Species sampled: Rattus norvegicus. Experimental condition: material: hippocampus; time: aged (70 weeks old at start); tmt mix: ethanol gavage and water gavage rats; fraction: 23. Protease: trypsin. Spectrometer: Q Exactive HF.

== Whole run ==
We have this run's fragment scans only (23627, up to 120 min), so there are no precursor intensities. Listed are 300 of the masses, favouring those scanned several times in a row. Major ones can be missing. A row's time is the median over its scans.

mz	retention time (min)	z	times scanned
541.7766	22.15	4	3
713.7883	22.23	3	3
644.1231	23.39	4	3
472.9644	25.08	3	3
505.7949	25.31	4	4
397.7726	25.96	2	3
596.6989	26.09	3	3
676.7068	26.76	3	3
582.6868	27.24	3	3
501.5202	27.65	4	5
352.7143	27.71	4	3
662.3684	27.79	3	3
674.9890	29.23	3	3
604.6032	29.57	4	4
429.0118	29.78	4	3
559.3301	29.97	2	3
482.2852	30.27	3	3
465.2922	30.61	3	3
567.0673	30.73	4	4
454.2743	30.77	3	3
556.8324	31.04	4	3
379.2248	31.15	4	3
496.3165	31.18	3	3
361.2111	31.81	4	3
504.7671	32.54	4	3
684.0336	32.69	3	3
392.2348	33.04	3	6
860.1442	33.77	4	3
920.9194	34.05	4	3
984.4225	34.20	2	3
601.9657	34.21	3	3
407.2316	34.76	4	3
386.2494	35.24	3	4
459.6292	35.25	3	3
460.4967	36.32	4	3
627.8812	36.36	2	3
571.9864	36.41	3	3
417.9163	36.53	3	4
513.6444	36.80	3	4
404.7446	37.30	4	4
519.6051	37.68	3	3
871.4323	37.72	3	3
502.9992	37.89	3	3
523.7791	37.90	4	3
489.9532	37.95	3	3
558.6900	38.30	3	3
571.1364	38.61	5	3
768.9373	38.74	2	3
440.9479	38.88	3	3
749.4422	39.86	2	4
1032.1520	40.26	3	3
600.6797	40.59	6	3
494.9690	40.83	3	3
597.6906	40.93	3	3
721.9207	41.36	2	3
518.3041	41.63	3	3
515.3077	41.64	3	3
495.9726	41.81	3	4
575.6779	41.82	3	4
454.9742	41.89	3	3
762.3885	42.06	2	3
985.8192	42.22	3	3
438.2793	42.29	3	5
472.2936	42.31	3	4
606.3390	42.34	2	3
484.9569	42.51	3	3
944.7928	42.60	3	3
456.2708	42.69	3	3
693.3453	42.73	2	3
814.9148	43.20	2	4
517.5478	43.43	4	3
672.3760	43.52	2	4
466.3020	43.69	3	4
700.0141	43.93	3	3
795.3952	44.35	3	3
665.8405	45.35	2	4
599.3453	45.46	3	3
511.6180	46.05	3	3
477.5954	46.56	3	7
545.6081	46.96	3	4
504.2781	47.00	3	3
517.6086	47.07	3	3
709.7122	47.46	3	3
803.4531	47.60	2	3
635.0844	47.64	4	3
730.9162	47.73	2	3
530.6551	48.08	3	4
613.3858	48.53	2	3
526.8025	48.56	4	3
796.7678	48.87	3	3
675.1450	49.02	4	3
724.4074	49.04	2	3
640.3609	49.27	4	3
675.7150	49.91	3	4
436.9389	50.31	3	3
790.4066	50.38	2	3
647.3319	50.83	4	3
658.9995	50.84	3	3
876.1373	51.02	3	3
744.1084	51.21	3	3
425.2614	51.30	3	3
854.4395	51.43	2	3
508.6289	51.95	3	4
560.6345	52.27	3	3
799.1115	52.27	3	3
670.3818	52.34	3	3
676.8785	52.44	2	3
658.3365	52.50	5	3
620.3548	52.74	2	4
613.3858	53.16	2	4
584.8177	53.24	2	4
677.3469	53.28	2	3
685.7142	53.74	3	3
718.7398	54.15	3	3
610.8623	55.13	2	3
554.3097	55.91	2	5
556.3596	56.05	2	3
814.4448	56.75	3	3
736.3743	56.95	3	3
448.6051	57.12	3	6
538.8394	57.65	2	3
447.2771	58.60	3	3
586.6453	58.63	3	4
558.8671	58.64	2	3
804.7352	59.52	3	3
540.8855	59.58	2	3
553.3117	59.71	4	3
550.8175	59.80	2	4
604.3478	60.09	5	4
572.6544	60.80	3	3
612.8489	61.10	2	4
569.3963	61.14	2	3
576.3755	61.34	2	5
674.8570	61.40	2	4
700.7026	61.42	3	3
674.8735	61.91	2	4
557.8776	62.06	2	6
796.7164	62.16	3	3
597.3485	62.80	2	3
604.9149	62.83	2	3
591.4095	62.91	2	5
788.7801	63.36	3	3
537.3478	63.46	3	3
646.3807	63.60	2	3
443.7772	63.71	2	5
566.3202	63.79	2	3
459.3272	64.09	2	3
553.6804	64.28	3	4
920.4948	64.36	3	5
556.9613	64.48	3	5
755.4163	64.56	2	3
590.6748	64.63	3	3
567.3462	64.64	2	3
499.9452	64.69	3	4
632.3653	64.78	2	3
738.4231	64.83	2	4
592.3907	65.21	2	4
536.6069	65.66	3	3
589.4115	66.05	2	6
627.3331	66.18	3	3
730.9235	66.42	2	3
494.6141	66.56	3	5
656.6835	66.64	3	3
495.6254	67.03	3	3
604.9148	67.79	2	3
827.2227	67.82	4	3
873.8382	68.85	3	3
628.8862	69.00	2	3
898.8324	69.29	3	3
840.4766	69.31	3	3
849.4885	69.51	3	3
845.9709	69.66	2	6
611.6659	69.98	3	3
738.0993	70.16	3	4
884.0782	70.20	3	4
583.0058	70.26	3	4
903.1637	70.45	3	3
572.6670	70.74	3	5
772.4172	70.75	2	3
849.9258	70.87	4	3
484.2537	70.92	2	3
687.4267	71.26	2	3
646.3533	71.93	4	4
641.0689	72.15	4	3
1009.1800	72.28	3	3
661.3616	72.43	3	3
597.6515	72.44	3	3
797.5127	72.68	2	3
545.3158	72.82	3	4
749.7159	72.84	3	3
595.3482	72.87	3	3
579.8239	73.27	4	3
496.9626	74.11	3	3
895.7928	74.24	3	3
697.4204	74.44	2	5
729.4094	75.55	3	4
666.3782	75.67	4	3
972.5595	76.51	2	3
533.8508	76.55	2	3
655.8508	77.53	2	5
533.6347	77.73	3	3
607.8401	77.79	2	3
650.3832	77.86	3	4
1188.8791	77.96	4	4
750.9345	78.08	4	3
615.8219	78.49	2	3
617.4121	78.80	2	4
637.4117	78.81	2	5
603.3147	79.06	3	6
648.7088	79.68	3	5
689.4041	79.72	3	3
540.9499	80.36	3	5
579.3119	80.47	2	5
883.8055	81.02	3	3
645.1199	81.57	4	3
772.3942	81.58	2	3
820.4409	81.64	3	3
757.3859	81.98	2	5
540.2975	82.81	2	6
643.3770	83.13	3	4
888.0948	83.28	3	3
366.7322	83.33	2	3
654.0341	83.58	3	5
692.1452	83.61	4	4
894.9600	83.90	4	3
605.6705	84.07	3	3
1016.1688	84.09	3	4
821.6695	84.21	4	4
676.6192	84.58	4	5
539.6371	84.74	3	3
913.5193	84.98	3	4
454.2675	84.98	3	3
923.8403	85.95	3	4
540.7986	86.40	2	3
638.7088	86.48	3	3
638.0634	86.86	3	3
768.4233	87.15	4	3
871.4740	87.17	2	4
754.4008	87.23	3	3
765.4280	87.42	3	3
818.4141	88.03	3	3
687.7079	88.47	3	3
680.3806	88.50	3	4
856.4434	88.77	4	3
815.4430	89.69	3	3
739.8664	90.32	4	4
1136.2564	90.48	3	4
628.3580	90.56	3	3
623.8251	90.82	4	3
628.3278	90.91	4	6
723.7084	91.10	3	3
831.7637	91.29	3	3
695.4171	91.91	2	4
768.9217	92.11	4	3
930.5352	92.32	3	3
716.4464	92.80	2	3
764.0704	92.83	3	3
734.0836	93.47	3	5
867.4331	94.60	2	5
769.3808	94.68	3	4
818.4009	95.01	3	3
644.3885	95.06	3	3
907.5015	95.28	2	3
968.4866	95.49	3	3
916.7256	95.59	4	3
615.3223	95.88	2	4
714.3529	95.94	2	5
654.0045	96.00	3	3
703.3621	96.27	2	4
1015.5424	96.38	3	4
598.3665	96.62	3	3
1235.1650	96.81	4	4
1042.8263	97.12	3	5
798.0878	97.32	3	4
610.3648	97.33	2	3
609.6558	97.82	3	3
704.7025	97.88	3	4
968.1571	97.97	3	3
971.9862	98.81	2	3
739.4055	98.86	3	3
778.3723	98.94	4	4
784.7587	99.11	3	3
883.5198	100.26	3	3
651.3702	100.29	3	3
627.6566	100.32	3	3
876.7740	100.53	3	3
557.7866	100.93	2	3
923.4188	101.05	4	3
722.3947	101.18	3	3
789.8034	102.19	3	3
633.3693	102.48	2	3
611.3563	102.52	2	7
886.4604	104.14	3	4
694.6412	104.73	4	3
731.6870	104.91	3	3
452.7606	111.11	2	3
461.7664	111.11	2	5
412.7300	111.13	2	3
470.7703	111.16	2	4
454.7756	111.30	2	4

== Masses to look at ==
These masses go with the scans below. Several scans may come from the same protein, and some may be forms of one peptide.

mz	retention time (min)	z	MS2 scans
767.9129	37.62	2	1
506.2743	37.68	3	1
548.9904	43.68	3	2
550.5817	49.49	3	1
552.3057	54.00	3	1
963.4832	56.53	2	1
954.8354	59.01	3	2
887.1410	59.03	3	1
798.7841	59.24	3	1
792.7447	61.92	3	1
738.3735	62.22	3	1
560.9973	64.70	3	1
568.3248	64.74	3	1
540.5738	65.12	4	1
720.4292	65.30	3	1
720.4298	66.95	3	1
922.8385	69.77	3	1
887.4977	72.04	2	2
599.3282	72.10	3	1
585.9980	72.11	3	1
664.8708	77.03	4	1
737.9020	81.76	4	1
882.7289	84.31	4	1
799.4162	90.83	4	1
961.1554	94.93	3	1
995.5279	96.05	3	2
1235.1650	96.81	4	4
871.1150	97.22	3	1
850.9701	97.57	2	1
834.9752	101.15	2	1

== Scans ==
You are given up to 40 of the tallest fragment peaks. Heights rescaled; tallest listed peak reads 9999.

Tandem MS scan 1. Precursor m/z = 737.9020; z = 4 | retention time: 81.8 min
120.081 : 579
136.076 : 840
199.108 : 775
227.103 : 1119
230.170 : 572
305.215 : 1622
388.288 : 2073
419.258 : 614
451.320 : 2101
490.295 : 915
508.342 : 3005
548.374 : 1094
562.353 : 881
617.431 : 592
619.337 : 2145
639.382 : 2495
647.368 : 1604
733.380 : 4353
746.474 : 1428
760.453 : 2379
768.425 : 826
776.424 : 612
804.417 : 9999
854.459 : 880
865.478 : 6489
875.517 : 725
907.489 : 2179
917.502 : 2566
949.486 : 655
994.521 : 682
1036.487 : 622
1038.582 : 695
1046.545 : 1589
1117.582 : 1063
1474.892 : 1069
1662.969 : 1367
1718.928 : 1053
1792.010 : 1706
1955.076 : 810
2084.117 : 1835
Assigned peaks:
136.076	imm Y
199.108	int. EP-CO
227.103	int. EP
305.215	intact tag
419.258	b1
451.320	y1
490.295	b2
508.342	y2
562.353	int. K[TMTpro]E
617.431	int. ALK[TMTpro]
619.337	b3
639.382	y3
733.380	b4
746.474	int. EALK[TMTpro]
768.425	y4
776.424	a5
804.417	b5
854.459	int. K[TMTpro]EYE
865.478	y5
917.502	b6
994.521	y6
1046.545	b7
1117.582	b8
1662.969	b10
1718.928	y9
1792.010	b11
1955.076	b12
2084.117	b13
Proposed peptide: [TMTpro]-NAENAIEALK[TMTpro]EYEPEMGK[TMTpro] [confident, 99%]

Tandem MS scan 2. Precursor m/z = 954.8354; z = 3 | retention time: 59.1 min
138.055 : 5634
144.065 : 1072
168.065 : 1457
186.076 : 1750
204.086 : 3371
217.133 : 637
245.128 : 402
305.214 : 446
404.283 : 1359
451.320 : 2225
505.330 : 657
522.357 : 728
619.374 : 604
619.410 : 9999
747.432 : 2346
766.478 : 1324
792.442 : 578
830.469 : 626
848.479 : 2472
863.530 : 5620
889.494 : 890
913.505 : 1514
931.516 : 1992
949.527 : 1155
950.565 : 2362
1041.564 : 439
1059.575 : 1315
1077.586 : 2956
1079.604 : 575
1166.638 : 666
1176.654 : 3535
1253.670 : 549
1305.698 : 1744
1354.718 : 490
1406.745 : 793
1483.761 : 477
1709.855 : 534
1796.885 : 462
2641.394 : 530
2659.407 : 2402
Assigned peaks:
138.055	HexNAc fragment oxonium
144.065	HexNAc fragment oxonium
168.065	HexNAc-2H2O oxonium
186.076	HexNAc-H2O oxonium
204.086	HexNAc oxonium
217.133	int. PF-CO
245.128	int. PF
305.214	intact tag
404.283	b1
451.320	y1
505.330	b2
522.357	y2
619.374	b4
619.410	y3
747.432	b5
766.478	y4
830.469	b6-H2O
848.479	b6
863.530	y5
931.516	b7-H2O
949.527	b7
950.565	y6
1059.575	b8-H2O
1077.586	b8
1079.604	y7
1166.638	y8
1176.654	b9
1253.670	y9
1305.698	b10
1354.718	y10
1406.745	b11
1483.761	y11
1709.855	b14
1796.885	b15
2659.407	Y0
Proposed peptide: [TMTpro]-VTGGQTTQVETSSESPFPAK[TMTpro] with O-linked sugar of composition HexNAc1 (+203.079 Da) (unlocalised) [fairly confident, 90%]

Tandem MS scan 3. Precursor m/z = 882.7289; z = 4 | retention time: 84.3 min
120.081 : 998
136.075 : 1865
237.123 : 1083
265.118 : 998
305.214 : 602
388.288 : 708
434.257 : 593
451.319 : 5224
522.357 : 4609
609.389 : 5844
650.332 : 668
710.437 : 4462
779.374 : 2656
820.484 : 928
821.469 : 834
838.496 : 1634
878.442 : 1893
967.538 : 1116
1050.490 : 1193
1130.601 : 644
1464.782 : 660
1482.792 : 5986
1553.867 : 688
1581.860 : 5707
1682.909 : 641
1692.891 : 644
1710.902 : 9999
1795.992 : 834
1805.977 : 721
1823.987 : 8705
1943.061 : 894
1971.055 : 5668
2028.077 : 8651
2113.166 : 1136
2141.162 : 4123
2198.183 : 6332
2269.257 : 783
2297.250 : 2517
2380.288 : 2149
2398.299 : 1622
Assigned peaks:
120.081	imm F
136.075	imm Y
237.123	int. TY-CO
265.118	int. TY
305.214	intact tag
434.257	b1
451.319	y1
522.357	y2
609.389	y3
650.332	b3
710.437	y4
779.374	b4
820.484	y5-H2O
821.469	y5-NH3
838.496	y5
878.442	b5
967.538	y6
1050.490	b7
1130.601	y7
1464.782	b8-H2O
1482.792	b8
1553.867	a9
1581.860	b9
1682.909	a10
1692.891	b10-H2O
1710.902	b10
1795.992	a11
1805.977	b11-H2O
1823.987	b11
1943.061	a12
1971.055	b12
2028.077	b13
2113.166	a14
2141.162	b14
2198.183	b15
2269.257	a16
2297.250	b16
2380.288	b17-H2O
2398.299	b17
Proposed peptide: [TMTpro]-ESEEVGDK[TMTpro]VELFGLGVTYEQTSAK[TMTpro] [confident, 99%]

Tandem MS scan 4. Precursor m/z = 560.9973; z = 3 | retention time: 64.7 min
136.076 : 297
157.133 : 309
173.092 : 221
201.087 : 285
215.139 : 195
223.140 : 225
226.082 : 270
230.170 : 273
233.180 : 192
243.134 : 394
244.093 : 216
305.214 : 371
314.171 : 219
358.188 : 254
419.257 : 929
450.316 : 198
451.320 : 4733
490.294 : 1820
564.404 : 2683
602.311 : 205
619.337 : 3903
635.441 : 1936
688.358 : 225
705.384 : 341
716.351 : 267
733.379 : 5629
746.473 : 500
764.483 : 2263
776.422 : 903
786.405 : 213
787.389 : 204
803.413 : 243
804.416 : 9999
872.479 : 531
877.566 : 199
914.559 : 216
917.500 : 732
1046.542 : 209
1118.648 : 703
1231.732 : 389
Against scan 1, the neutral mass is about 1267.61 Da lighter. Shared peaks include that scan's b1, b2, b3, b4, b5, b6, b7 and y1.
Assigned peaks:
173.092	int. AE-CO
201.087	int. AE
215.139	int. IE-CO
226.082	int. EN-H2O
243.134	int. IE
244.093	int. EN
305.214	intact tag
314.171	int. AIE
419.257	b1
451.320	y1
490.294	b2
564.404	y2
602.311	b3-NH3
619.337	b3
635.441	y3
705.384	a4
716.351	b4-NH3
733.379	b4
746.473	y4-H2O
764.483	y4
776.422	a5
786.405	b5-H2O
787.389	b5-NH3
804.416	b5
877.566	y5
917.500	b6
1046.542	b7
Proposed peptide: [TMTpro]-NAENAIEALK[TMTpro] [confident, 99%]

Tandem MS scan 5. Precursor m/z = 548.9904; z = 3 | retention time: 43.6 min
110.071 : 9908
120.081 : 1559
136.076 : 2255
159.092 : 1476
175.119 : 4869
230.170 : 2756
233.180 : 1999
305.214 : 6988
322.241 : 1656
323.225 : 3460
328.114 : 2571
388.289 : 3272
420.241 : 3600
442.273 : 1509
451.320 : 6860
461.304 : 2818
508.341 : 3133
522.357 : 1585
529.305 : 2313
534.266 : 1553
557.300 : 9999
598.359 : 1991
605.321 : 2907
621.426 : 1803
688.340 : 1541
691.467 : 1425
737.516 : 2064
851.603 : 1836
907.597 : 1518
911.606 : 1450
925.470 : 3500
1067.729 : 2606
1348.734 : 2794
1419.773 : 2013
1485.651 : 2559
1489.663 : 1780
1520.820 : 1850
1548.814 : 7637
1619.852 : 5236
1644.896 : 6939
Assigned peaks:
110.071	imm H
305.214	intact tag
328.114	int. PDD
451.320	y1
461.304	b2
508.341	y2
598.359	b3
621.426	y3
925.470	b6
Proposed peptide: [TMTpro]-GVHPDDVIGK[TMTpro] [confident, 99%]

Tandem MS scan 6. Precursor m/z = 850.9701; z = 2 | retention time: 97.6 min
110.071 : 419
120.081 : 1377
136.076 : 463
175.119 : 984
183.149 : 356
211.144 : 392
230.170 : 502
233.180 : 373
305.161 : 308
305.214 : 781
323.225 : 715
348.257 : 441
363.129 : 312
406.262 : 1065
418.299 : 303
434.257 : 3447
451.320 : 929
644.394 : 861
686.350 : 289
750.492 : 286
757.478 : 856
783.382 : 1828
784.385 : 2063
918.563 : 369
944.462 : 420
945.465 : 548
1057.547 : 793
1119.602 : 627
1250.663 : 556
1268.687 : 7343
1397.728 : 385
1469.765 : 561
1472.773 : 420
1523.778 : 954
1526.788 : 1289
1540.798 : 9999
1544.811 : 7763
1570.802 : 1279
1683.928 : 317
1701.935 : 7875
Assigned peaks:
120.081	imm F
175.119	y1
305.161	y2-NH3
305.214	intact tag
363.129	int. SGW[Dioxidation]
406.262	a1
434.257	b1
644.394	b3
686.350	int. PLISGW[Dioxidation]
757.478	b4
783.382	y5-NH3
944.462	y7
1057.547	y8
1119.602	b7
1250.663	y10-NH3
Proposed peptide: [TMTpro]-EPLISGW[Dioxidation]LFFR [fairly confident, 90%]

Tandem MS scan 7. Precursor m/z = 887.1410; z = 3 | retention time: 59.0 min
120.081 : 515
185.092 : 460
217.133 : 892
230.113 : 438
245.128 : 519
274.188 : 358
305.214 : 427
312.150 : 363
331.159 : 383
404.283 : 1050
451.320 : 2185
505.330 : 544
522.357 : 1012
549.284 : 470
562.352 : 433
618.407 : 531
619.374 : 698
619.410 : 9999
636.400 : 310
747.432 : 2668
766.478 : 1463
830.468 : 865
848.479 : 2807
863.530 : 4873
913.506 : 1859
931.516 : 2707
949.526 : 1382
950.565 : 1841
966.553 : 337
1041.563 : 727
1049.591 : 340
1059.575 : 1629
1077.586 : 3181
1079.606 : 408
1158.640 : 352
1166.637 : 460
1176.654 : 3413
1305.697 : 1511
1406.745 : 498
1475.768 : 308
Assigned peaks:
120.081	imm F
185.092	int. SP
217.133	int. PF-CO
230.113	int. QT
245.128	int. PF
305.214	intact tag
331.159	int. QTT
404.283	b1
451.320	y1
505.330	b2
522.357	y2
562.352	b3
619.374	b4
619.410	y3
747.432	b5
766.478	y4
830.468	b6-H2O
848.479	b6
863.530	y5
931.516	b7-H2O
949.526	b7
950.565	y6
1049.591	a8
1059.575	b8-H2O
1077.586	b8
1079.606	y7
1158.640	b9-H2O
1166.637	y8
1176.654	b9
1305.697	b10
1406.745	b11
1475.768	b12-H2O
Proposed peptide: [TMTpro]-VTGGQTTQVETSSESPFPAK[TMTpro] [confident, 99%]

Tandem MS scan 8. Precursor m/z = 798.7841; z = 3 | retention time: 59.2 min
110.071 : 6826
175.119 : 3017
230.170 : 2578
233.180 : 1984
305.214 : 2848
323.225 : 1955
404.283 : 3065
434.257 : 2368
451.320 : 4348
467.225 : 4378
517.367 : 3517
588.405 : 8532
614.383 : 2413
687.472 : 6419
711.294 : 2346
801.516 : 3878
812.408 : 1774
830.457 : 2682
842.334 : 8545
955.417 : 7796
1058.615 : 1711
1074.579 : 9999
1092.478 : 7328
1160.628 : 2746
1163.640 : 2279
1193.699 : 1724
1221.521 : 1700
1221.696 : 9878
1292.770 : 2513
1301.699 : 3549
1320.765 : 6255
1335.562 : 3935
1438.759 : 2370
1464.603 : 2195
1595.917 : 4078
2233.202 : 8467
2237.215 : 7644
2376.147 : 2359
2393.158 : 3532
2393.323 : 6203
Assigned peaks:
305.214	intact tag
451.320	y1
614.383	y2
830.457	y4
1074.579	y6
1193.699	a5
1221.696	b5
1292.770	a6
1320.765	b6
Proposed peptide: [TMTpro]-PEK[TMTpro]EEVPFSEYK[TMTpro] [fairly confident, 90%]

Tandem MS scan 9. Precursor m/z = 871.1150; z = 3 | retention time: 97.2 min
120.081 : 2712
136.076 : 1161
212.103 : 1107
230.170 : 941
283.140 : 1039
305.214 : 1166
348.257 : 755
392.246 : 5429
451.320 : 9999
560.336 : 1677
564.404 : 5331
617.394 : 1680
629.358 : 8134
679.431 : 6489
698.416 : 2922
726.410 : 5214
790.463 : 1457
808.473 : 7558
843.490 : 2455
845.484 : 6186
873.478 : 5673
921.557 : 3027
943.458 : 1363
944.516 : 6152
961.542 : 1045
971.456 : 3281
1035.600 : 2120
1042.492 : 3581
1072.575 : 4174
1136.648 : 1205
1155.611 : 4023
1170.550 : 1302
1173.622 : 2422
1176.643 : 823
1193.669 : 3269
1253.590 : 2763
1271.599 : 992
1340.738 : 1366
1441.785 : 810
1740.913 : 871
Assigned peaks:
120.081	imm F
305.214	intact tag
392.246	b1
451.320	y1
560.336	b3
564.404	y2
629.358	b4-H3PO4
679.431	y3
726.410	b5-H3PO4
790.463	y4-H2O
808.473	y4
873.478	b6-H3PO4
921.557	y5
943.458	a6
944.516	b7-H3PO4
971.456	b6
1035.600	y6
1042.492	b7
1072.575	b8-H3PO4
1136.648	y7
1170.550	b8
1173.622	b9-H3PO4
1176.643	y8-NH3
1193.669	y8
1253.590	b9-H2O
1271.599	b9
1340.738	y9
1441.785	y10
Proposed peptide: [TMTpro]-SPAS[Phospho]PFAQTFGTNLEDIK[TMTpro] [confident, 98%]

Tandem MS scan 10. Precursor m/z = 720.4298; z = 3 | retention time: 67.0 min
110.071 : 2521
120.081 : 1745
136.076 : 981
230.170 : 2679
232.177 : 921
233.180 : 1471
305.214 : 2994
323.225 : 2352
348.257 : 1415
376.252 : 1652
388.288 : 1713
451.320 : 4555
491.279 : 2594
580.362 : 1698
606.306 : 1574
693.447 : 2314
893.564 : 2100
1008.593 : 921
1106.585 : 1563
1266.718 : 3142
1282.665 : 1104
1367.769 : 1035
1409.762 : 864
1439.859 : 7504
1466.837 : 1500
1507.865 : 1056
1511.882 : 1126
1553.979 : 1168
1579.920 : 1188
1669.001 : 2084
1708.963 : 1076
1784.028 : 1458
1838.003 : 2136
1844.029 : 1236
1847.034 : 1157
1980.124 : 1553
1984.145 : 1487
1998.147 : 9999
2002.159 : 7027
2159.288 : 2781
Assigned peaks:
305.214	intact tag
348.257	a1
376.252	b1
451.320	y1
491.279	b2
580.362	y2
606.306	b3
693.447	y3
893.564	y5
1008.593	y6
1266.718	b6
1367.769	b7
1466.837	b8
1553.979	y8
1579.920	b9
1669.001	y9
1708.963	b10
1784.028	y10
2159.288	p
Proposed peptide: [TMTpro]-AN[Deamidated]DK[TMTpro]LDTVLEK[TMTpro] [confident, 99%]

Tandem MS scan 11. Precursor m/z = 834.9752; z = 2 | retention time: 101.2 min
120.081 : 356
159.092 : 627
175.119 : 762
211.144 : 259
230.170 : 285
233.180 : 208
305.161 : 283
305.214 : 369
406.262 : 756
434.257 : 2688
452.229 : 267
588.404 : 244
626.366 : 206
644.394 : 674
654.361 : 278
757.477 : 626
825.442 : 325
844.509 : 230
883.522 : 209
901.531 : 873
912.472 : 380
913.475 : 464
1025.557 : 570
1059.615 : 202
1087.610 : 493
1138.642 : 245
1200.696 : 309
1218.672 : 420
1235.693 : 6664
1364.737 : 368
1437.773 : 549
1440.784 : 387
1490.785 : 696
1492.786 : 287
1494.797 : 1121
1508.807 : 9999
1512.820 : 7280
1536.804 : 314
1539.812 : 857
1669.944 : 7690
Against scan 6, the neutral mass is about 31.99 Da lighter. Recurring here: scan 6's b1, b3, b4 and y1. Moved by the same mass: scan 6's b7 to 1087.610, y7 to 912.472, y8 to 1025.557.
Assigned peaks:
120.081	imm F
159.092	imm W
175.119	y1
305.161	y2-NH3
305.214	intact tag
406.262	a1
434.257	b1
452.229	y3-NH3
644.394	b3
654.361	int. PLISGW
757.477	b4
825.442	y6
844.509	b5
883.522	b6-H2O
901.531	b6
912.472	y7
1025.557	y8
1059.615	a7
1087.610	b7
1138.642	y9
1200.696	b8
1218.672	y10-NH3
1235.693	y10
Proposed peptide: [TMTpro]-EPLISGWLFFR [confident, 99%]

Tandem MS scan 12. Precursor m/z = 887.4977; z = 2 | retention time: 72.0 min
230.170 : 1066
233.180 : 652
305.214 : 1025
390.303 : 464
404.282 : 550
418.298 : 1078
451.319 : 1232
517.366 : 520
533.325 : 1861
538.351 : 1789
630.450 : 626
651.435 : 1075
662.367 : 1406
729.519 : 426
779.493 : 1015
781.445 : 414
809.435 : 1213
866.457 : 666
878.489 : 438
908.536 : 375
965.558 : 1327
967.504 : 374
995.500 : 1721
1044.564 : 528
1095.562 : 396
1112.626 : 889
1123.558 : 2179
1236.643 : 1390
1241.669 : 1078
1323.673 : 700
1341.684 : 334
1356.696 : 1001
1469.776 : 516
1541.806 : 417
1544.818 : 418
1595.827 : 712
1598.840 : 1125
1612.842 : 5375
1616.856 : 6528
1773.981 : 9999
Assigned peaks:
305.214	intact tag
390.303	a1
418.298	b1
451.319	y1
533.325	b2
538.351	y2
651.435	y3
662.367	b3
779.493	y4
781.445	a4
809.435	b4
866.457	b5
878.489	p-H2O 2+
908.536	y5
965.558	y6
967.504	a6
995.500	b6
1095.562	a7
1112.626	y7
1123.558	b7
1236.643	b8
1241.669	y8
1323.673	b9
1356.696	y9
1773.981	p
Proposed peptide: [TMTpro]-LDEFGEQLSK[TMTpro] [confident, 99%]

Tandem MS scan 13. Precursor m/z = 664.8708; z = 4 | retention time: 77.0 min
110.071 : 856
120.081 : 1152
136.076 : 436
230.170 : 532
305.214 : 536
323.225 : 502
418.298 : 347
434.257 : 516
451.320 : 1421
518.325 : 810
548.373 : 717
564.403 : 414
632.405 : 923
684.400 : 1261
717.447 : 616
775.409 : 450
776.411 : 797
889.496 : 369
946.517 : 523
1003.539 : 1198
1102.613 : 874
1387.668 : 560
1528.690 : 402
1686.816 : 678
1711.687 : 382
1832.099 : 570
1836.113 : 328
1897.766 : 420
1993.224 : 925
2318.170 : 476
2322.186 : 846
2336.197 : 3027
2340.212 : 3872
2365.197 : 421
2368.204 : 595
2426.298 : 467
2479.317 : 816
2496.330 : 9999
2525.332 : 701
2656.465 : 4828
Assigned peaks:
120.081	imm F
305.214	intact tag
434.257	b1
451.320	y1
1686.816	b12
2656.465	p
Proposed peptide: [TMTpro]-EIQGLFEEDIADK[TMTpro]SK[TMTpro] and a sodium ion in place of a proton (+21.982 Da), position not fixed by the fragments [tentative, 40%]; else other [tentative, 60%]

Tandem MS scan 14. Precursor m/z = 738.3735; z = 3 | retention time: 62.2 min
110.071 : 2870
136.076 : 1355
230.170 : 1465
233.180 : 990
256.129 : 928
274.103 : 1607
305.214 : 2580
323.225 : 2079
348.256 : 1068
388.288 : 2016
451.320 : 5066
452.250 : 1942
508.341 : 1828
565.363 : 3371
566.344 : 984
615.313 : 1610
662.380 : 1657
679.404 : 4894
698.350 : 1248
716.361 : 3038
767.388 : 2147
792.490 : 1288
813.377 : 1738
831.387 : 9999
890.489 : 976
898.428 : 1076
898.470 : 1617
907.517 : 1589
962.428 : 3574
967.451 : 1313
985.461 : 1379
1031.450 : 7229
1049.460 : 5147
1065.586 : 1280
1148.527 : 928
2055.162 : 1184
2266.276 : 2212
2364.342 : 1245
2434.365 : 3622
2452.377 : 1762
Assigned peaks:
136.076	imm Y
274.103	int. SAD
305.214	intact tag
451.320	y1
452.250	b1
565.363	y2
615.313	b2
662.380	y3-NH3
679.404	y3
698.350	b3-H2O
716.361	b3
767.388	b4-CH4SO
792.490	y4
813.377	b4-H2O
831.387	b4
890.489	y5-NH3
898.428	b5-CH4SO
907.517	y5
962.428	b5
985.461	b6-CH4SO
1031.450	b6-H2O
1049.460	b6
1065.586	y7
1148.527	b7
Proposed peptide: [TMTpro]-M[Oxidation]YTDMSVSADLNNK[TMTpro] [confident, 99%]

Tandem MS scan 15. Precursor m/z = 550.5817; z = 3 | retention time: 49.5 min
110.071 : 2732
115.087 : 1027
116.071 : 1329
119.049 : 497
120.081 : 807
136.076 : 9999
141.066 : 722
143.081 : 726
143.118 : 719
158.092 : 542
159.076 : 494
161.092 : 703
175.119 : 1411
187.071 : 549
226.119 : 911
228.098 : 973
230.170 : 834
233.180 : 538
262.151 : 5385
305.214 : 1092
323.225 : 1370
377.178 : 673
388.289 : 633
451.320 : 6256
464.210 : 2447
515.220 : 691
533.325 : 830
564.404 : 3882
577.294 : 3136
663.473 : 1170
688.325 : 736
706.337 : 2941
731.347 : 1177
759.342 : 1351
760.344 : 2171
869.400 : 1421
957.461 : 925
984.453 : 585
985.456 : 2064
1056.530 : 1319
Assigned peaks:
136.076	imm Y
141.066	int. TG-H2O
158.092	y1-NH3
159.076	int. TG
161.092	a2
175.119	y1
228.098	b3-H2O
262.151	y2
377.178	y3
464.210	y4
577.294	y5
688.325	y6-H2O
706.337	y6
869.400	y7
Proposed peptide: STGLGSDYYELSDSR [confident, 99%]

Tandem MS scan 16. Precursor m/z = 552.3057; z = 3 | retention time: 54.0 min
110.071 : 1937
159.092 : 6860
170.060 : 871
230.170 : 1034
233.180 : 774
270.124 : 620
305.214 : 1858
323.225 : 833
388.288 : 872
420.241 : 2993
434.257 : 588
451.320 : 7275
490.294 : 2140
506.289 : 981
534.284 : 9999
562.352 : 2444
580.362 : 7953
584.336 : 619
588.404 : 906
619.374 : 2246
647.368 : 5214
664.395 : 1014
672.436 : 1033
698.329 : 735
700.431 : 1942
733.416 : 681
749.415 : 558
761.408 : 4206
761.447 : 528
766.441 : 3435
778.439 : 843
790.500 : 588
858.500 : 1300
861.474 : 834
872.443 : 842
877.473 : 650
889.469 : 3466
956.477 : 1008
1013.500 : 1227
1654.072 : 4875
Assigned peaks:
159.092	imm W
305.214	intact tag
420.241	b1
451.320	y1
506.289	a2
534.284	b2
562.352	y2-H2O
580.362	y2
619.374	a3
647.368	b3
733.416	a4
749.415	y3-NH3
761.408	b4
766.441	y3
861.474	a5
872.443	b5-NH3
877.473	y4-NH3
889.469	b5
Proposed peptide: [TMTpro]-DNLNQWEK[TMTpro] [confident, 99%]

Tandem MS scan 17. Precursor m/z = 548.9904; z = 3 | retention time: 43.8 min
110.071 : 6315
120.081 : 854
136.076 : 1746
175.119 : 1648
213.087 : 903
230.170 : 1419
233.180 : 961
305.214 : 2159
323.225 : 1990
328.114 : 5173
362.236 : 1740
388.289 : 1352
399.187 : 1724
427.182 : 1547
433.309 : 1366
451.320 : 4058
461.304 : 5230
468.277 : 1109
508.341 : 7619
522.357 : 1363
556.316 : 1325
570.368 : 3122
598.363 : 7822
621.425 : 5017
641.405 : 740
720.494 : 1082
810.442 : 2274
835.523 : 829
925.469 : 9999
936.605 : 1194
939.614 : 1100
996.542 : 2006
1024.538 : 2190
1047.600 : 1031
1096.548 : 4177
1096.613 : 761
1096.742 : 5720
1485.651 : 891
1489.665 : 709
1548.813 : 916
Same precursor as scan 5 and at about the same time. Recurring here: that scan's b2, b3, b6, y1, y2 and y3.
Assigned peaks:
110.071	imm H
213.087	int. PD
305.214	intact tag
328.114	int. PDD
362.236	b1
427.182	int. PDDV
433.309	a2
451.320	y1
461.304	b2
508.341	y2
570.368	a3
598.363	b3
621.425	y3
720.494	y4
810.442	b5
835.523	y5
925.469	b6
996.542	a7
1024.538	b7
1047.600	y7
Proposed peptide: [TMTpro]-GVHPDDVIGK[TMTpro] [confident, 99%]

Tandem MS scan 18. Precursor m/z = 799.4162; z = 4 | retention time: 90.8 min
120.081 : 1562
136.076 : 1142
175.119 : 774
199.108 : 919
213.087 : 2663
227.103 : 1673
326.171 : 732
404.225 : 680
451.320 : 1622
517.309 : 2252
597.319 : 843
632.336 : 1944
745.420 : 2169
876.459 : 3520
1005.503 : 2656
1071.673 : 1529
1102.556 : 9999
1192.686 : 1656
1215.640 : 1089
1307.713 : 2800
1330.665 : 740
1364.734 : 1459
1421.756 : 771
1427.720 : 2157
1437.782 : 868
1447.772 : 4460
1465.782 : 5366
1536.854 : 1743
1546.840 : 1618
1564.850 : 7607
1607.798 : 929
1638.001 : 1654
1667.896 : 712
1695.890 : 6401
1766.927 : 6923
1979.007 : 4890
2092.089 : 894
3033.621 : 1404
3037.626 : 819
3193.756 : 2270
Assigned peaks:
136.076	imm Y
175.119	y1
199.108	int. PE-CO
213.087	int. PD
227.103	int. PE
326.171	int. PDL
404.225	y4
517.309	y5
597.319	b2
632.336	y6
745.420	y7
876.459	y8
1005.503	y9
1102.556	y10
1192.686	b4
1215.640	y11
1307.713	b5
1330.665	y12
1364.734	b6
1427.720	y13
1437.782	a7
1447.772	b7-H2O
1465.782	b7
1536.854	a8
1546.840	b8-H2O
1564.850	b8
1667.896	a9
1695.890	b9
1766.927	b10
1979.007	b12
2092.089	b13
Proposed peptide: [TMTpro]-EYYK[TMTpro]N[Deamidated]GTVMAPDLPEMLDLAGTR isolated at M+1 [fairly confident, 90%]

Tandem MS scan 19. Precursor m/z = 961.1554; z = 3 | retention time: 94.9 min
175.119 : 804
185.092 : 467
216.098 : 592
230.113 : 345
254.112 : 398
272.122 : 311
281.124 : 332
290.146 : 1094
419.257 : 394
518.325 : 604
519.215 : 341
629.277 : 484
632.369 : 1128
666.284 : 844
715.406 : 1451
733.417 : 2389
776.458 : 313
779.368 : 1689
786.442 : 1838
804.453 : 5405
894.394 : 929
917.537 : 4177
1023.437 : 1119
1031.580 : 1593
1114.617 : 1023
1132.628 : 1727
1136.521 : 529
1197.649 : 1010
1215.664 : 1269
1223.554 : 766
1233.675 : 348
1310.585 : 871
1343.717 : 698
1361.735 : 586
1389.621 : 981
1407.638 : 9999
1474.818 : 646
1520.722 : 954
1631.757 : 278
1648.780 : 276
Assigned peaks:
175.119	y1
185.092	int. PS
216.098	int. NT
230.113	int. TQ
254.112	int. PSS-H2O
272.122	int. PSS
290.146	y2
419.257	b1
518.325	b2
519.215	y4
629.277	int. PSSIED
632.369	b3
666.284	y5
715.406	b4-H2O
733.417	b4
776.458	a5
779.368	y6
786.442	b5-H2O
804.453	b5
894.394	y7
917.537	b6
1023.437	y8
1031.580	b7
1114.617	b8-H2O
1132.628	b8
1136.521	y9
1215.664	b9-H2O
1223.554	y10
1233.675	b9
1310.585	y11
1343.717	b10-H2O
1361.735	b10
1389.621	y12-H2O
1407.638	y12
1474.818	b11
1520.722	y13
1631.757	y14-NH3
1648.780	y14
Proposed peptide: [TMTpro]-NVNTALNTTQIPSSIEDIFNDDR [confident, 99%]

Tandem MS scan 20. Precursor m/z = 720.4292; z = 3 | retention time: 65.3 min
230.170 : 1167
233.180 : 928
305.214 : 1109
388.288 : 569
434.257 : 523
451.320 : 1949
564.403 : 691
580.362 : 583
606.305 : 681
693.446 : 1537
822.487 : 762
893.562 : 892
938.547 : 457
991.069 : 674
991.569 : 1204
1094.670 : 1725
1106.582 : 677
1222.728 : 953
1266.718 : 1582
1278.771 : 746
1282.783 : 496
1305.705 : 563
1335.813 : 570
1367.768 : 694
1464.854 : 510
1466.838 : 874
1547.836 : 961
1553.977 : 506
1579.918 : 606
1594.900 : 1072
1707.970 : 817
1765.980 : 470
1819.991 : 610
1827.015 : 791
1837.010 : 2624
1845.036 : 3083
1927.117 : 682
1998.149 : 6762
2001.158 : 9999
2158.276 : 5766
Same precursor as scan 10, but 2 min earlier. The peaks in common include that scan's b7, b8, b9, y1, y2, y3, y5 and y8.
Assigned peaks:
305.214	intact tag
451.320	y1
580.362	y2
606.305	b3
693.446	y3
893.562	y5
991.569	y6-NH3
1266.718	b6
1367.768	b7
1466.838	b8
1553.977	y8
1579.918	b9
Proposed peptide: [TMTpro]-AN[Deamidated]DK[TMTpro]LDTVLEK[TMTpro] [fairly confident, 95%]

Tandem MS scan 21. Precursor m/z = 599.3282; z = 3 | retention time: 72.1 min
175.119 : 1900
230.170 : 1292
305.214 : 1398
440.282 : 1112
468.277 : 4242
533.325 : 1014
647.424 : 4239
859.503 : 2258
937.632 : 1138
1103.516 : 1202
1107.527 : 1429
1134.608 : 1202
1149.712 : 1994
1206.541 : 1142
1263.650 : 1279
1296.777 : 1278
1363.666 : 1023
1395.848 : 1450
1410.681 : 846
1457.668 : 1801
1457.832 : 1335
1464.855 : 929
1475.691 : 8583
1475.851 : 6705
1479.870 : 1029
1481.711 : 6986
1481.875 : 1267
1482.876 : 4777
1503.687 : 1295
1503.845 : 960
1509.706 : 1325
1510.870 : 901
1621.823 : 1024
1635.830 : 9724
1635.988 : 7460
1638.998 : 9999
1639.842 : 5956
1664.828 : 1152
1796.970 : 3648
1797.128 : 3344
Assigned peaks: no ion series assigned
Proposed peptide: unknown

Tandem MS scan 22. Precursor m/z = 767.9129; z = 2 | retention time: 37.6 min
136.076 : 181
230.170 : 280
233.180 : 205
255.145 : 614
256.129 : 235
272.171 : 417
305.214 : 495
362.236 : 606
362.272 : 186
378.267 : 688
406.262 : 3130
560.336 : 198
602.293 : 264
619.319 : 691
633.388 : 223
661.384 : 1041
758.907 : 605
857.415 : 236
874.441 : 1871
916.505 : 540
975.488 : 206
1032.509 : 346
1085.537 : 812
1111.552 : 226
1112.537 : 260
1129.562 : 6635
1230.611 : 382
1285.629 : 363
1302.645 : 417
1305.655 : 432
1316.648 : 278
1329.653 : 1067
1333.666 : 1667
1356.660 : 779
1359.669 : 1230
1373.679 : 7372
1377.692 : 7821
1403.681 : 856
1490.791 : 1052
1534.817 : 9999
Assigned peaks:
136.076	imm Y
255.145	y2-NH3
256.129	int. PGT
272.171	y2
305.214	intact tag
378.267	a1
406.262	b1
560.336	b3
602.293	y5-NH3
619.319	y5
633.388	a4
661.384	b4
758.907	p-H2O 2+
857.415	y8-NH3
874.441	y8
916.505	b7
975.488	y9
1032.509	y10
1111.552	y11-H2O
1112.537	y11-NH3
1129.562	y11
1534.817	p
Proposed peptide: [TMTpro]-TPGTPGTPSYPR [confident, 99%]

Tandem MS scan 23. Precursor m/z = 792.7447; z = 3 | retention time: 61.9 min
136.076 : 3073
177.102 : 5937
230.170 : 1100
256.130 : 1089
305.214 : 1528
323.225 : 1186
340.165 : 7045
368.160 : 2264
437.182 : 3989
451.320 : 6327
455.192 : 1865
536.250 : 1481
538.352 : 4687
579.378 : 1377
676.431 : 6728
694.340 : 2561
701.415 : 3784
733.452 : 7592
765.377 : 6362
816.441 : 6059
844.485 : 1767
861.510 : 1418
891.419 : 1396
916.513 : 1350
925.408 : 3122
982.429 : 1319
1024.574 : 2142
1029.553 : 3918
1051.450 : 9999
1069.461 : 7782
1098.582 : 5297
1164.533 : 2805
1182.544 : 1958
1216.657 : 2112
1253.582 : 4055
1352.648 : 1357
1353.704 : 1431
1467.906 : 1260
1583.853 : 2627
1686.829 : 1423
Assigned peaks:
136.076	imm Y
305.214	intact tag
451.320	y1
579.378	y2
676.431	y3
694.340	b3
733.452	y4
765.377	b4
844.485	y5-NH3
861.510	y5
925.408	b5
982.429	b6
1024.574	y6
1051.450	b7-H2O
1069.461	b7
1164.533	b8-H2O
1182.544	b8
1253.582	b9
1352.648	b10
Proposed peptide: [TMTpro]-MEEAC[Carbamidomethyl]GSIAVYQGPQK[TMTpro] [confident, 99%]

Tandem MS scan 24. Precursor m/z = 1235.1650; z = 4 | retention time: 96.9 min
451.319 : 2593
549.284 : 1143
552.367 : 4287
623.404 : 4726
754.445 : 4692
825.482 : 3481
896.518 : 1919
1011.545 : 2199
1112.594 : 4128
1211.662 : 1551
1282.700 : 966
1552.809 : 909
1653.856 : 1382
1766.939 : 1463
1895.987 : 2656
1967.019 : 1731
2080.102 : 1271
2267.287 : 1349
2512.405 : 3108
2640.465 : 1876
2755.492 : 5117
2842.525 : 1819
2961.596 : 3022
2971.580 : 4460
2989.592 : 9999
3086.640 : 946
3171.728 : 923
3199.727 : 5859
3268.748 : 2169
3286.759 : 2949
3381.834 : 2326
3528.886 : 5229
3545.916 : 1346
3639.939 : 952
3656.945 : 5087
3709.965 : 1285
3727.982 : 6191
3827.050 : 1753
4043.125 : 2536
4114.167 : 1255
Assigned peaks:
451.319	y1
549.284	b2
552.367	y2
623.404	y3
754.445	y4
825.482	y5
896.518	y6
1011.545	y7
1112.594	y8
1211.662	y9
1282.700	y10
2080.102	y17-NH3
2842.525	y21-NH3
2971.580	b18-NH3
3268.748	b21-NH3
3381.834	b22-NH3
3709.965	b25-NH3
Proposed peptide: [TMTpro]-EDQK[TMTpro]GQEQTIEALK[TMTpro]QDSFPISLEQAVTDAAMATK[TMTpro] [fairly confident, 90%]

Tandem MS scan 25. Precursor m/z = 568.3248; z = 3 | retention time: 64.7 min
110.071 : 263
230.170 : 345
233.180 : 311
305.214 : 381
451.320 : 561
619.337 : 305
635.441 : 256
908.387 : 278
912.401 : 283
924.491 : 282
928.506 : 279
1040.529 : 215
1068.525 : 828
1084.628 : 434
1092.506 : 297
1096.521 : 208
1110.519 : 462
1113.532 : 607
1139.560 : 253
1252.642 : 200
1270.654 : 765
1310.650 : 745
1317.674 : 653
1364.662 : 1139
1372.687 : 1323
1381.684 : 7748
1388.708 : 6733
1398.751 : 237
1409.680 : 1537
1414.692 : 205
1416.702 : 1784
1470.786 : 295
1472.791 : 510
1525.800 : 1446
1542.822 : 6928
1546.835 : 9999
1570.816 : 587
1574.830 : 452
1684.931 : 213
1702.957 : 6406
Assigned peaks: no ion series assigned
Proposed peptide: no reliable match

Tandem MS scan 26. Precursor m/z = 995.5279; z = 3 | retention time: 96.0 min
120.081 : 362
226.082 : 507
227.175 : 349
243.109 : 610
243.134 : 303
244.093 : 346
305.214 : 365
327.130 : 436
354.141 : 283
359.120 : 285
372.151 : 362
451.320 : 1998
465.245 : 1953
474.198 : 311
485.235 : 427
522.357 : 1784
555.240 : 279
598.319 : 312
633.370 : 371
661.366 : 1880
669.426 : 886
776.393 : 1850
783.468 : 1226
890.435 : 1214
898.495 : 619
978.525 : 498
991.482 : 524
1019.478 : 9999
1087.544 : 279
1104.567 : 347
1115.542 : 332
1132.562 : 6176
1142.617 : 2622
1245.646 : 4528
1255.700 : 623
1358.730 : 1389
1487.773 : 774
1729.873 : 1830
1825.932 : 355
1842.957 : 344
Assigned peaks:
120.081	imm F
226.082	int. NE-H2O
227.175	int. IL
243.109	int. NQ
243.134	int. EI
244.093	int. NE
305.214	intact tag
327.130	int. PDN
354.141	int. ENQ-H2O
359.120	int. DNE
372.151	int. ENQ
451.320	y1
465.245	b1
474.198	int. FPDN
485.235	int. LENQ
522.357	y2
555.240	int. PVDNE
633.370	a3
661.366	b3
669.426	y3
776.393	b4
783.468	y4
890.435	b5
898.495	y5
978.525	y6-NH3
991.482	a6
1019.478	b6
1104.567	a7
1115.542	b7-NH3
1132.562	b7
1142.617	y7
1245.646	b8
1255.700	y8
1358.730	b9
1487.773	b10
1729.873	b12
1825.932	b13-NH3
1842.957	b13
Proposed peptide: [TMTpro]-C[Carbamidomethyl]PVDNEILLENQLFPDNFAK[TMTpro] [confident, 99%]

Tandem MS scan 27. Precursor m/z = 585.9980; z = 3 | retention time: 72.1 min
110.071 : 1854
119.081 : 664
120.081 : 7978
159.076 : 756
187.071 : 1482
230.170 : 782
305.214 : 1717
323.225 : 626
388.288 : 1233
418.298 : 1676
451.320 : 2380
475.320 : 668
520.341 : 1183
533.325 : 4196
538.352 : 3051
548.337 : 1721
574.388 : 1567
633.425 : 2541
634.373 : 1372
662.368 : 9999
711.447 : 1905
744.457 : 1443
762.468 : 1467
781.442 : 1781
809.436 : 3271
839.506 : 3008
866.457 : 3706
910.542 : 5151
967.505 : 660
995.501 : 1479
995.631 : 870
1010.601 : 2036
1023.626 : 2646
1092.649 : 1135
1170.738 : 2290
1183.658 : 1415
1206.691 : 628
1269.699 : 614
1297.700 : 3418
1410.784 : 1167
Compared with scan 12, this peptide measures about 18.01 Da lighter. The peaks in common include that scan's b1, b2, b3, b4, b5, b6 and y1. Shifted by that mass: that scan's y2 to 520.341, y3 to 633.425.
Assigned peaks:
120.081	imm F
159.076	int. GE-CO
187.071	int. GE
305.214	intact tag
418.298	b1
451.320	y1
520.341	y2
533.325	b2
633.425	y3
634.373	a3
662.368	b3
744.457	y4-NH3
781.442	a4
809.436	b4
866.457	b5
967.505	a6
995.501	b6
Proposed peptide: [TMTpro]-LDEFGEQLS[Dehydrated]K[TMTpro] [tentative, 60%]; else other [tentative, 40%]

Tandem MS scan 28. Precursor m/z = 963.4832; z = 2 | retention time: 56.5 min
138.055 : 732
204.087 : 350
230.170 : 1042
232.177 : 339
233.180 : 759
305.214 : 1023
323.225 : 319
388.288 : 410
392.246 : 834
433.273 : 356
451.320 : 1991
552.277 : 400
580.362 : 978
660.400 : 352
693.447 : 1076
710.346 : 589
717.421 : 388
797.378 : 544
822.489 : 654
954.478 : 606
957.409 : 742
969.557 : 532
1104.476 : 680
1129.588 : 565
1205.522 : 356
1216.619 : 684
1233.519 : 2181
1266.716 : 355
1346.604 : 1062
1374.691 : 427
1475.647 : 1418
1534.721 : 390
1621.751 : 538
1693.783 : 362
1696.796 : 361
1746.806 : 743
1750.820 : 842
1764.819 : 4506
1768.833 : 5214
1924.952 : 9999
Assigned peaks:
305.214	intact tag
392.246	b1
451.320	y1
552.277	b2
580.362	y2
693.447	y3
710.346	b4
797.378	b5
822.489	y4
954.478	p-H2O 2+
957.409	b6
969.557	y5
1104.476	b7
1129.588	y6
1205.522	a8
1216.619	y7
1233.519	b8
1346.604	b9
1374.691	y9
1475.647	b10
1534.721	y10
Proposed peptide: [TMTpro]-SC[Carbamidomethyl]GTSC[Carbamidomethyl]FELEK[TMTpro] [confident, 99%]

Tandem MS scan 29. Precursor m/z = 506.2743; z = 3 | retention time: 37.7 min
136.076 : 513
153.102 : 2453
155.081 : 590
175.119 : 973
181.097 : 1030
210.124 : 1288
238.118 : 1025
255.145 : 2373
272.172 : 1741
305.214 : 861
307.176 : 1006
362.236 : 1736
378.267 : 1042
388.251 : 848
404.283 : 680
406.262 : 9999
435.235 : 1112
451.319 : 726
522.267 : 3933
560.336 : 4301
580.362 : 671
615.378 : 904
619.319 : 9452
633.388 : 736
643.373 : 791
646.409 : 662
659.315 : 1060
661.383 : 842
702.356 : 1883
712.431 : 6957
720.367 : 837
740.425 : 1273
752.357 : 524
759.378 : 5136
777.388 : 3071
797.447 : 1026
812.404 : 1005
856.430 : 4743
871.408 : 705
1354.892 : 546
Compared with scan 22, this peptide measures about 18.01 Da lighter. The peaks in common include that scan's b1, b3, b4, y2 and y5. Shifted by that mass: scan 22's y8 to 856.430.
Assigned peaks:
136.076	imm Y
153.102	int. T[Dehydrated]P-CO
155.081	int. PG
175.119	y1
181.097	int. T[Dehydrated]P
238.118	int. PGT[Dehydrated]
255.145	y2-NH3
272.172	y2
305.214	intact tag
378.267	a1
406.262	b1
435.235	y3
522.267	y4
560.336	b3
619.319	y5
633.388	a4
643.373	b4-H2O
661.383	b4
702.356	y6
740.425	b5-H2O
759.378	y7
797.447	b6-H2O
856.430	y8
Proposed peptide: [TMTpro]-TPGTPGT[Dehydrated]PSYPR [leaning, 65%]; else other [doubtful, 35%]

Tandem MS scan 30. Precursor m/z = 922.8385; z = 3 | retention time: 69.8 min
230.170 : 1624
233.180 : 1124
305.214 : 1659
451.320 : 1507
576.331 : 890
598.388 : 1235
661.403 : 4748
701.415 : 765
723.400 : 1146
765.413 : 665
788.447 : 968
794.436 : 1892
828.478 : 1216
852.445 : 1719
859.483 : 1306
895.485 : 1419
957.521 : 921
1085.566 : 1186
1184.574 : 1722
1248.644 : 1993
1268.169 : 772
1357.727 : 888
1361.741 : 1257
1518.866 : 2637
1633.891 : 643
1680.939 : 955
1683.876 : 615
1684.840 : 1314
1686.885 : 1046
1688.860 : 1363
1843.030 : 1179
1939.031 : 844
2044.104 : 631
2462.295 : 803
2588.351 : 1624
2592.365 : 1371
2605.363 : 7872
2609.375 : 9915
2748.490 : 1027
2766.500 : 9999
Assigned peaks:
305.214	intact tag
451.320	y1
576.331	b3
598.388	y2
723.400	b4
794.436	b5
828.478	y4
957.521	y5
1248.644	b9
1518.866	y7
1633.891	y8
1680.939	b10
1939.031	b12
2044.104	y12
2766.500	p
Proposed peptide: [TMTpro]-PSSFAEPLDK[TMTpro]EETEFK[TMTpro] [confident, 99%]

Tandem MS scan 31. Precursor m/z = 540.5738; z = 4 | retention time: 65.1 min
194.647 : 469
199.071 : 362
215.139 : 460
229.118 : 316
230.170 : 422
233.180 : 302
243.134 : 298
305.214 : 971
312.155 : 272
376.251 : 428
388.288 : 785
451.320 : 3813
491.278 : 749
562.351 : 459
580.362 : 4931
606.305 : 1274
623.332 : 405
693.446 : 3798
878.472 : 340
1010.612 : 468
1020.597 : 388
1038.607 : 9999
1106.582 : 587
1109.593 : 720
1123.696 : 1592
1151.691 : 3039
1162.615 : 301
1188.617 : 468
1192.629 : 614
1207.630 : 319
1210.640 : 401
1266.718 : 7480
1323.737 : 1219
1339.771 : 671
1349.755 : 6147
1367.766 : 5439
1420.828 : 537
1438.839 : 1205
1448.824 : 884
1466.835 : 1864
The same neutral mass as scan 20, in a different charge state and at about the same time. The peaks in common include that scan's b3, b6, b7, b8, y1, y2 and y3.
Assigned peaks:
215.139	int. LE-CO
229.118	int. LD
243.134	int. LE
305.214	intact tag
376.251	b1
451.320	y1
491.278	b2
562.351	y2-H2O
580.362	y2
606.305	b3
693.446	y3
1010.612	a4
1020.597	b4-H2O
1038.607	b4
1123.696	a5
1151.691	b5
1266.718	b6
1339.771	a7
1349.755	b7-H2O
1367.766	b7
1438.839	a8
1448.824	b8-H2O
1466.835	b8
Proposed peptide: [TMTpro]-AN[Deamidated]DK[TMTpro]LDTVLEK[TMTpro] [confident, 99%]

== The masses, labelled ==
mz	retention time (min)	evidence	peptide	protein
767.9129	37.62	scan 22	[TMTpro]-TPGTPGTPSYPR	Map2
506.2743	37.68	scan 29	[TMTpro]-TPGTPGT[Dehydrated]PSYPR (uncertain)	Map2, if the peptide is right
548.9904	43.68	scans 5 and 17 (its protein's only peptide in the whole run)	[TMTpro]-GVHPDDVIGK[TMTpro]	Arhgef4 (rests on one peptide)
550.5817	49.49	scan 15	STGLGSDYYELSDSR	Map2
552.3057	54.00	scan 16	[TMTpro]-DNLNQWEK[TMTpro]	Pde10a
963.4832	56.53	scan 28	[TMTpro]-SC[Carbamidomethyl]GTSC[Carbamidomethyl]FELEK[TMTpro]	Pde10a
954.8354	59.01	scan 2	[TMTpro]-VTGGQTTQVETSSESPFPAK[TMTpro] + O-linked sugar of composition HexNAc1 (+203.079 Da) (site open)	Map2
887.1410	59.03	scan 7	[TMTpro]-VTGGQTTQVETSSESPFPAK[TMTpro]	Map2
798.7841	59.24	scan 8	[TMTpro]-PEK[TMTpro]EEVPFSEYK[TMTpro]	Map2
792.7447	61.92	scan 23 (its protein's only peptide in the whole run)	[TMTpro]-MEEAC[Carbamidomethyl]GSIAVYQGPQK[TMTpro]	Rasa2 (rests on one peptide)
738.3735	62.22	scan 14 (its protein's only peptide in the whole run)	[TMTpro]-M[Oxidation]YTDMSVSADLNNK[TMTpro]	Cul2 (rests on one peptide)
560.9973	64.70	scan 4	[TMTpro]-NAENAIEALK[TMTpro]	Atp2a2 (or a close relative)
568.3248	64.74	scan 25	no label	-
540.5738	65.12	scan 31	[TMTpro]-AN[Deamidated]DK[TMTpro]LDTVLEK[TMTpro]	Map2
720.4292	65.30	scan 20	[TMTpro]-AN[Deamidated]DK[TMTpro]LDTVLEK[TMTpro]	Map2
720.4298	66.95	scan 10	[TMTpro]-AN[Deamidated]DK[TMTpro]LDTVLEK[TMTpro]	Map2
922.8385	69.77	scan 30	[TMTpro]-PSSFAEPLDK[TMTpro]EETEFK[TMTpro]	Map2
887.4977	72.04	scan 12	[TMTpro]-LDEFGEQLSK[TMTpro]	Atp2a2 (or a close relative)
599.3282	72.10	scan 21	no label	-
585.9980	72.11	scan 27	[TMTpro]-LDEFGEQLS[Dehydrated]K[TMTpro] (uncertain)	Atp2a2 (or a close relative), if the peptide is right
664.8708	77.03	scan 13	[TMTpro]-EIQGLFEEDIADK[TMTpro]SK[TMTpro], carrying a sodium ion in place of a proton (+21.982 Da) at an undetermined site (only a guess)	Map2, if the peptide is right
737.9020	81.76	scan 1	[TMTpro]-NAENAIEALK[TMTpro]EYEPEMGK[TMTpro]	Atp2a2 (or a close relative)
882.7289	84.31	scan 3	[TMTpro]-ESEEVGDK[TMTpro]VELFGLGVTYEQTSAK[TMTpro]	Map2
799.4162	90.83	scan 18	[TMTpro]-EYYK[TMTpro]N[Deamidated]GTVMAPDLPEMLDLAGTR isolated at M+1	Map2
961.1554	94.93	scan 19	[TMTpro]-NVNTALNTTQIPSSIEDIFNDDR	Nae1
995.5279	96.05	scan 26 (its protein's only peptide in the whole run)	[TMTpro]-C[Carbamidomethyl]PVDNEILLENQLFPDNFAK[TMTpro]	Traf6 (rests on one peptide)
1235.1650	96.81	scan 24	[TMTpro]-EDQK[TMTpro]GQEQTIEALK[TMTpro]QDSFPISLEQAVTDAAMATK[TMTpro]	Map2
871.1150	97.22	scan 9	[TMTpro]-SPAS[Phospho]PFAQTFGTNLEDIK[TMTpro]	Map2
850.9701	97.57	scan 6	[TMTpro]-EPLISGW[Dioxidation]LFFR	Atp2a2 (or a close relative)
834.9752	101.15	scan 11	[TMTpro]-EPLISGWLFFR	Atp2a2 (or a close relative)

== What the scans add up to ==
- Scans 1, 4, 6, 11 and 12: 4 peptides of Sarcoplasmic/endoplasmic reticulum calcium ATPase 2 (Atp2a2, P11507). These scans cover residues 111-128, 253-262 and 825-835 of its 1043 residues. Each could also come from a close relative. Scan 27 may belong here too.
- Scans 2, 3, 7, 8, 9, 10, 15, 18, 20, 22, 24, 30 and 31: 10 peptides of Microtubule-associated protein 2 (Map2, P15146). These scans cover residues 168-183, 221-238, 482-515, 585-599, 778-820, 959-969, 982-1005, 1360-1371 and 1619-1630 of its 1861 residues. Scans 13 and 29 may belong here too.
- Scans 16 and 28: 2 peptides of cAMP and cAMP-inhibited cGMP 3',5'-cyclic phosphodiesterase 10A (Pde10a, Q9QYJ6). These scans cover residues 497-507 and 757-764 of its 794 residues.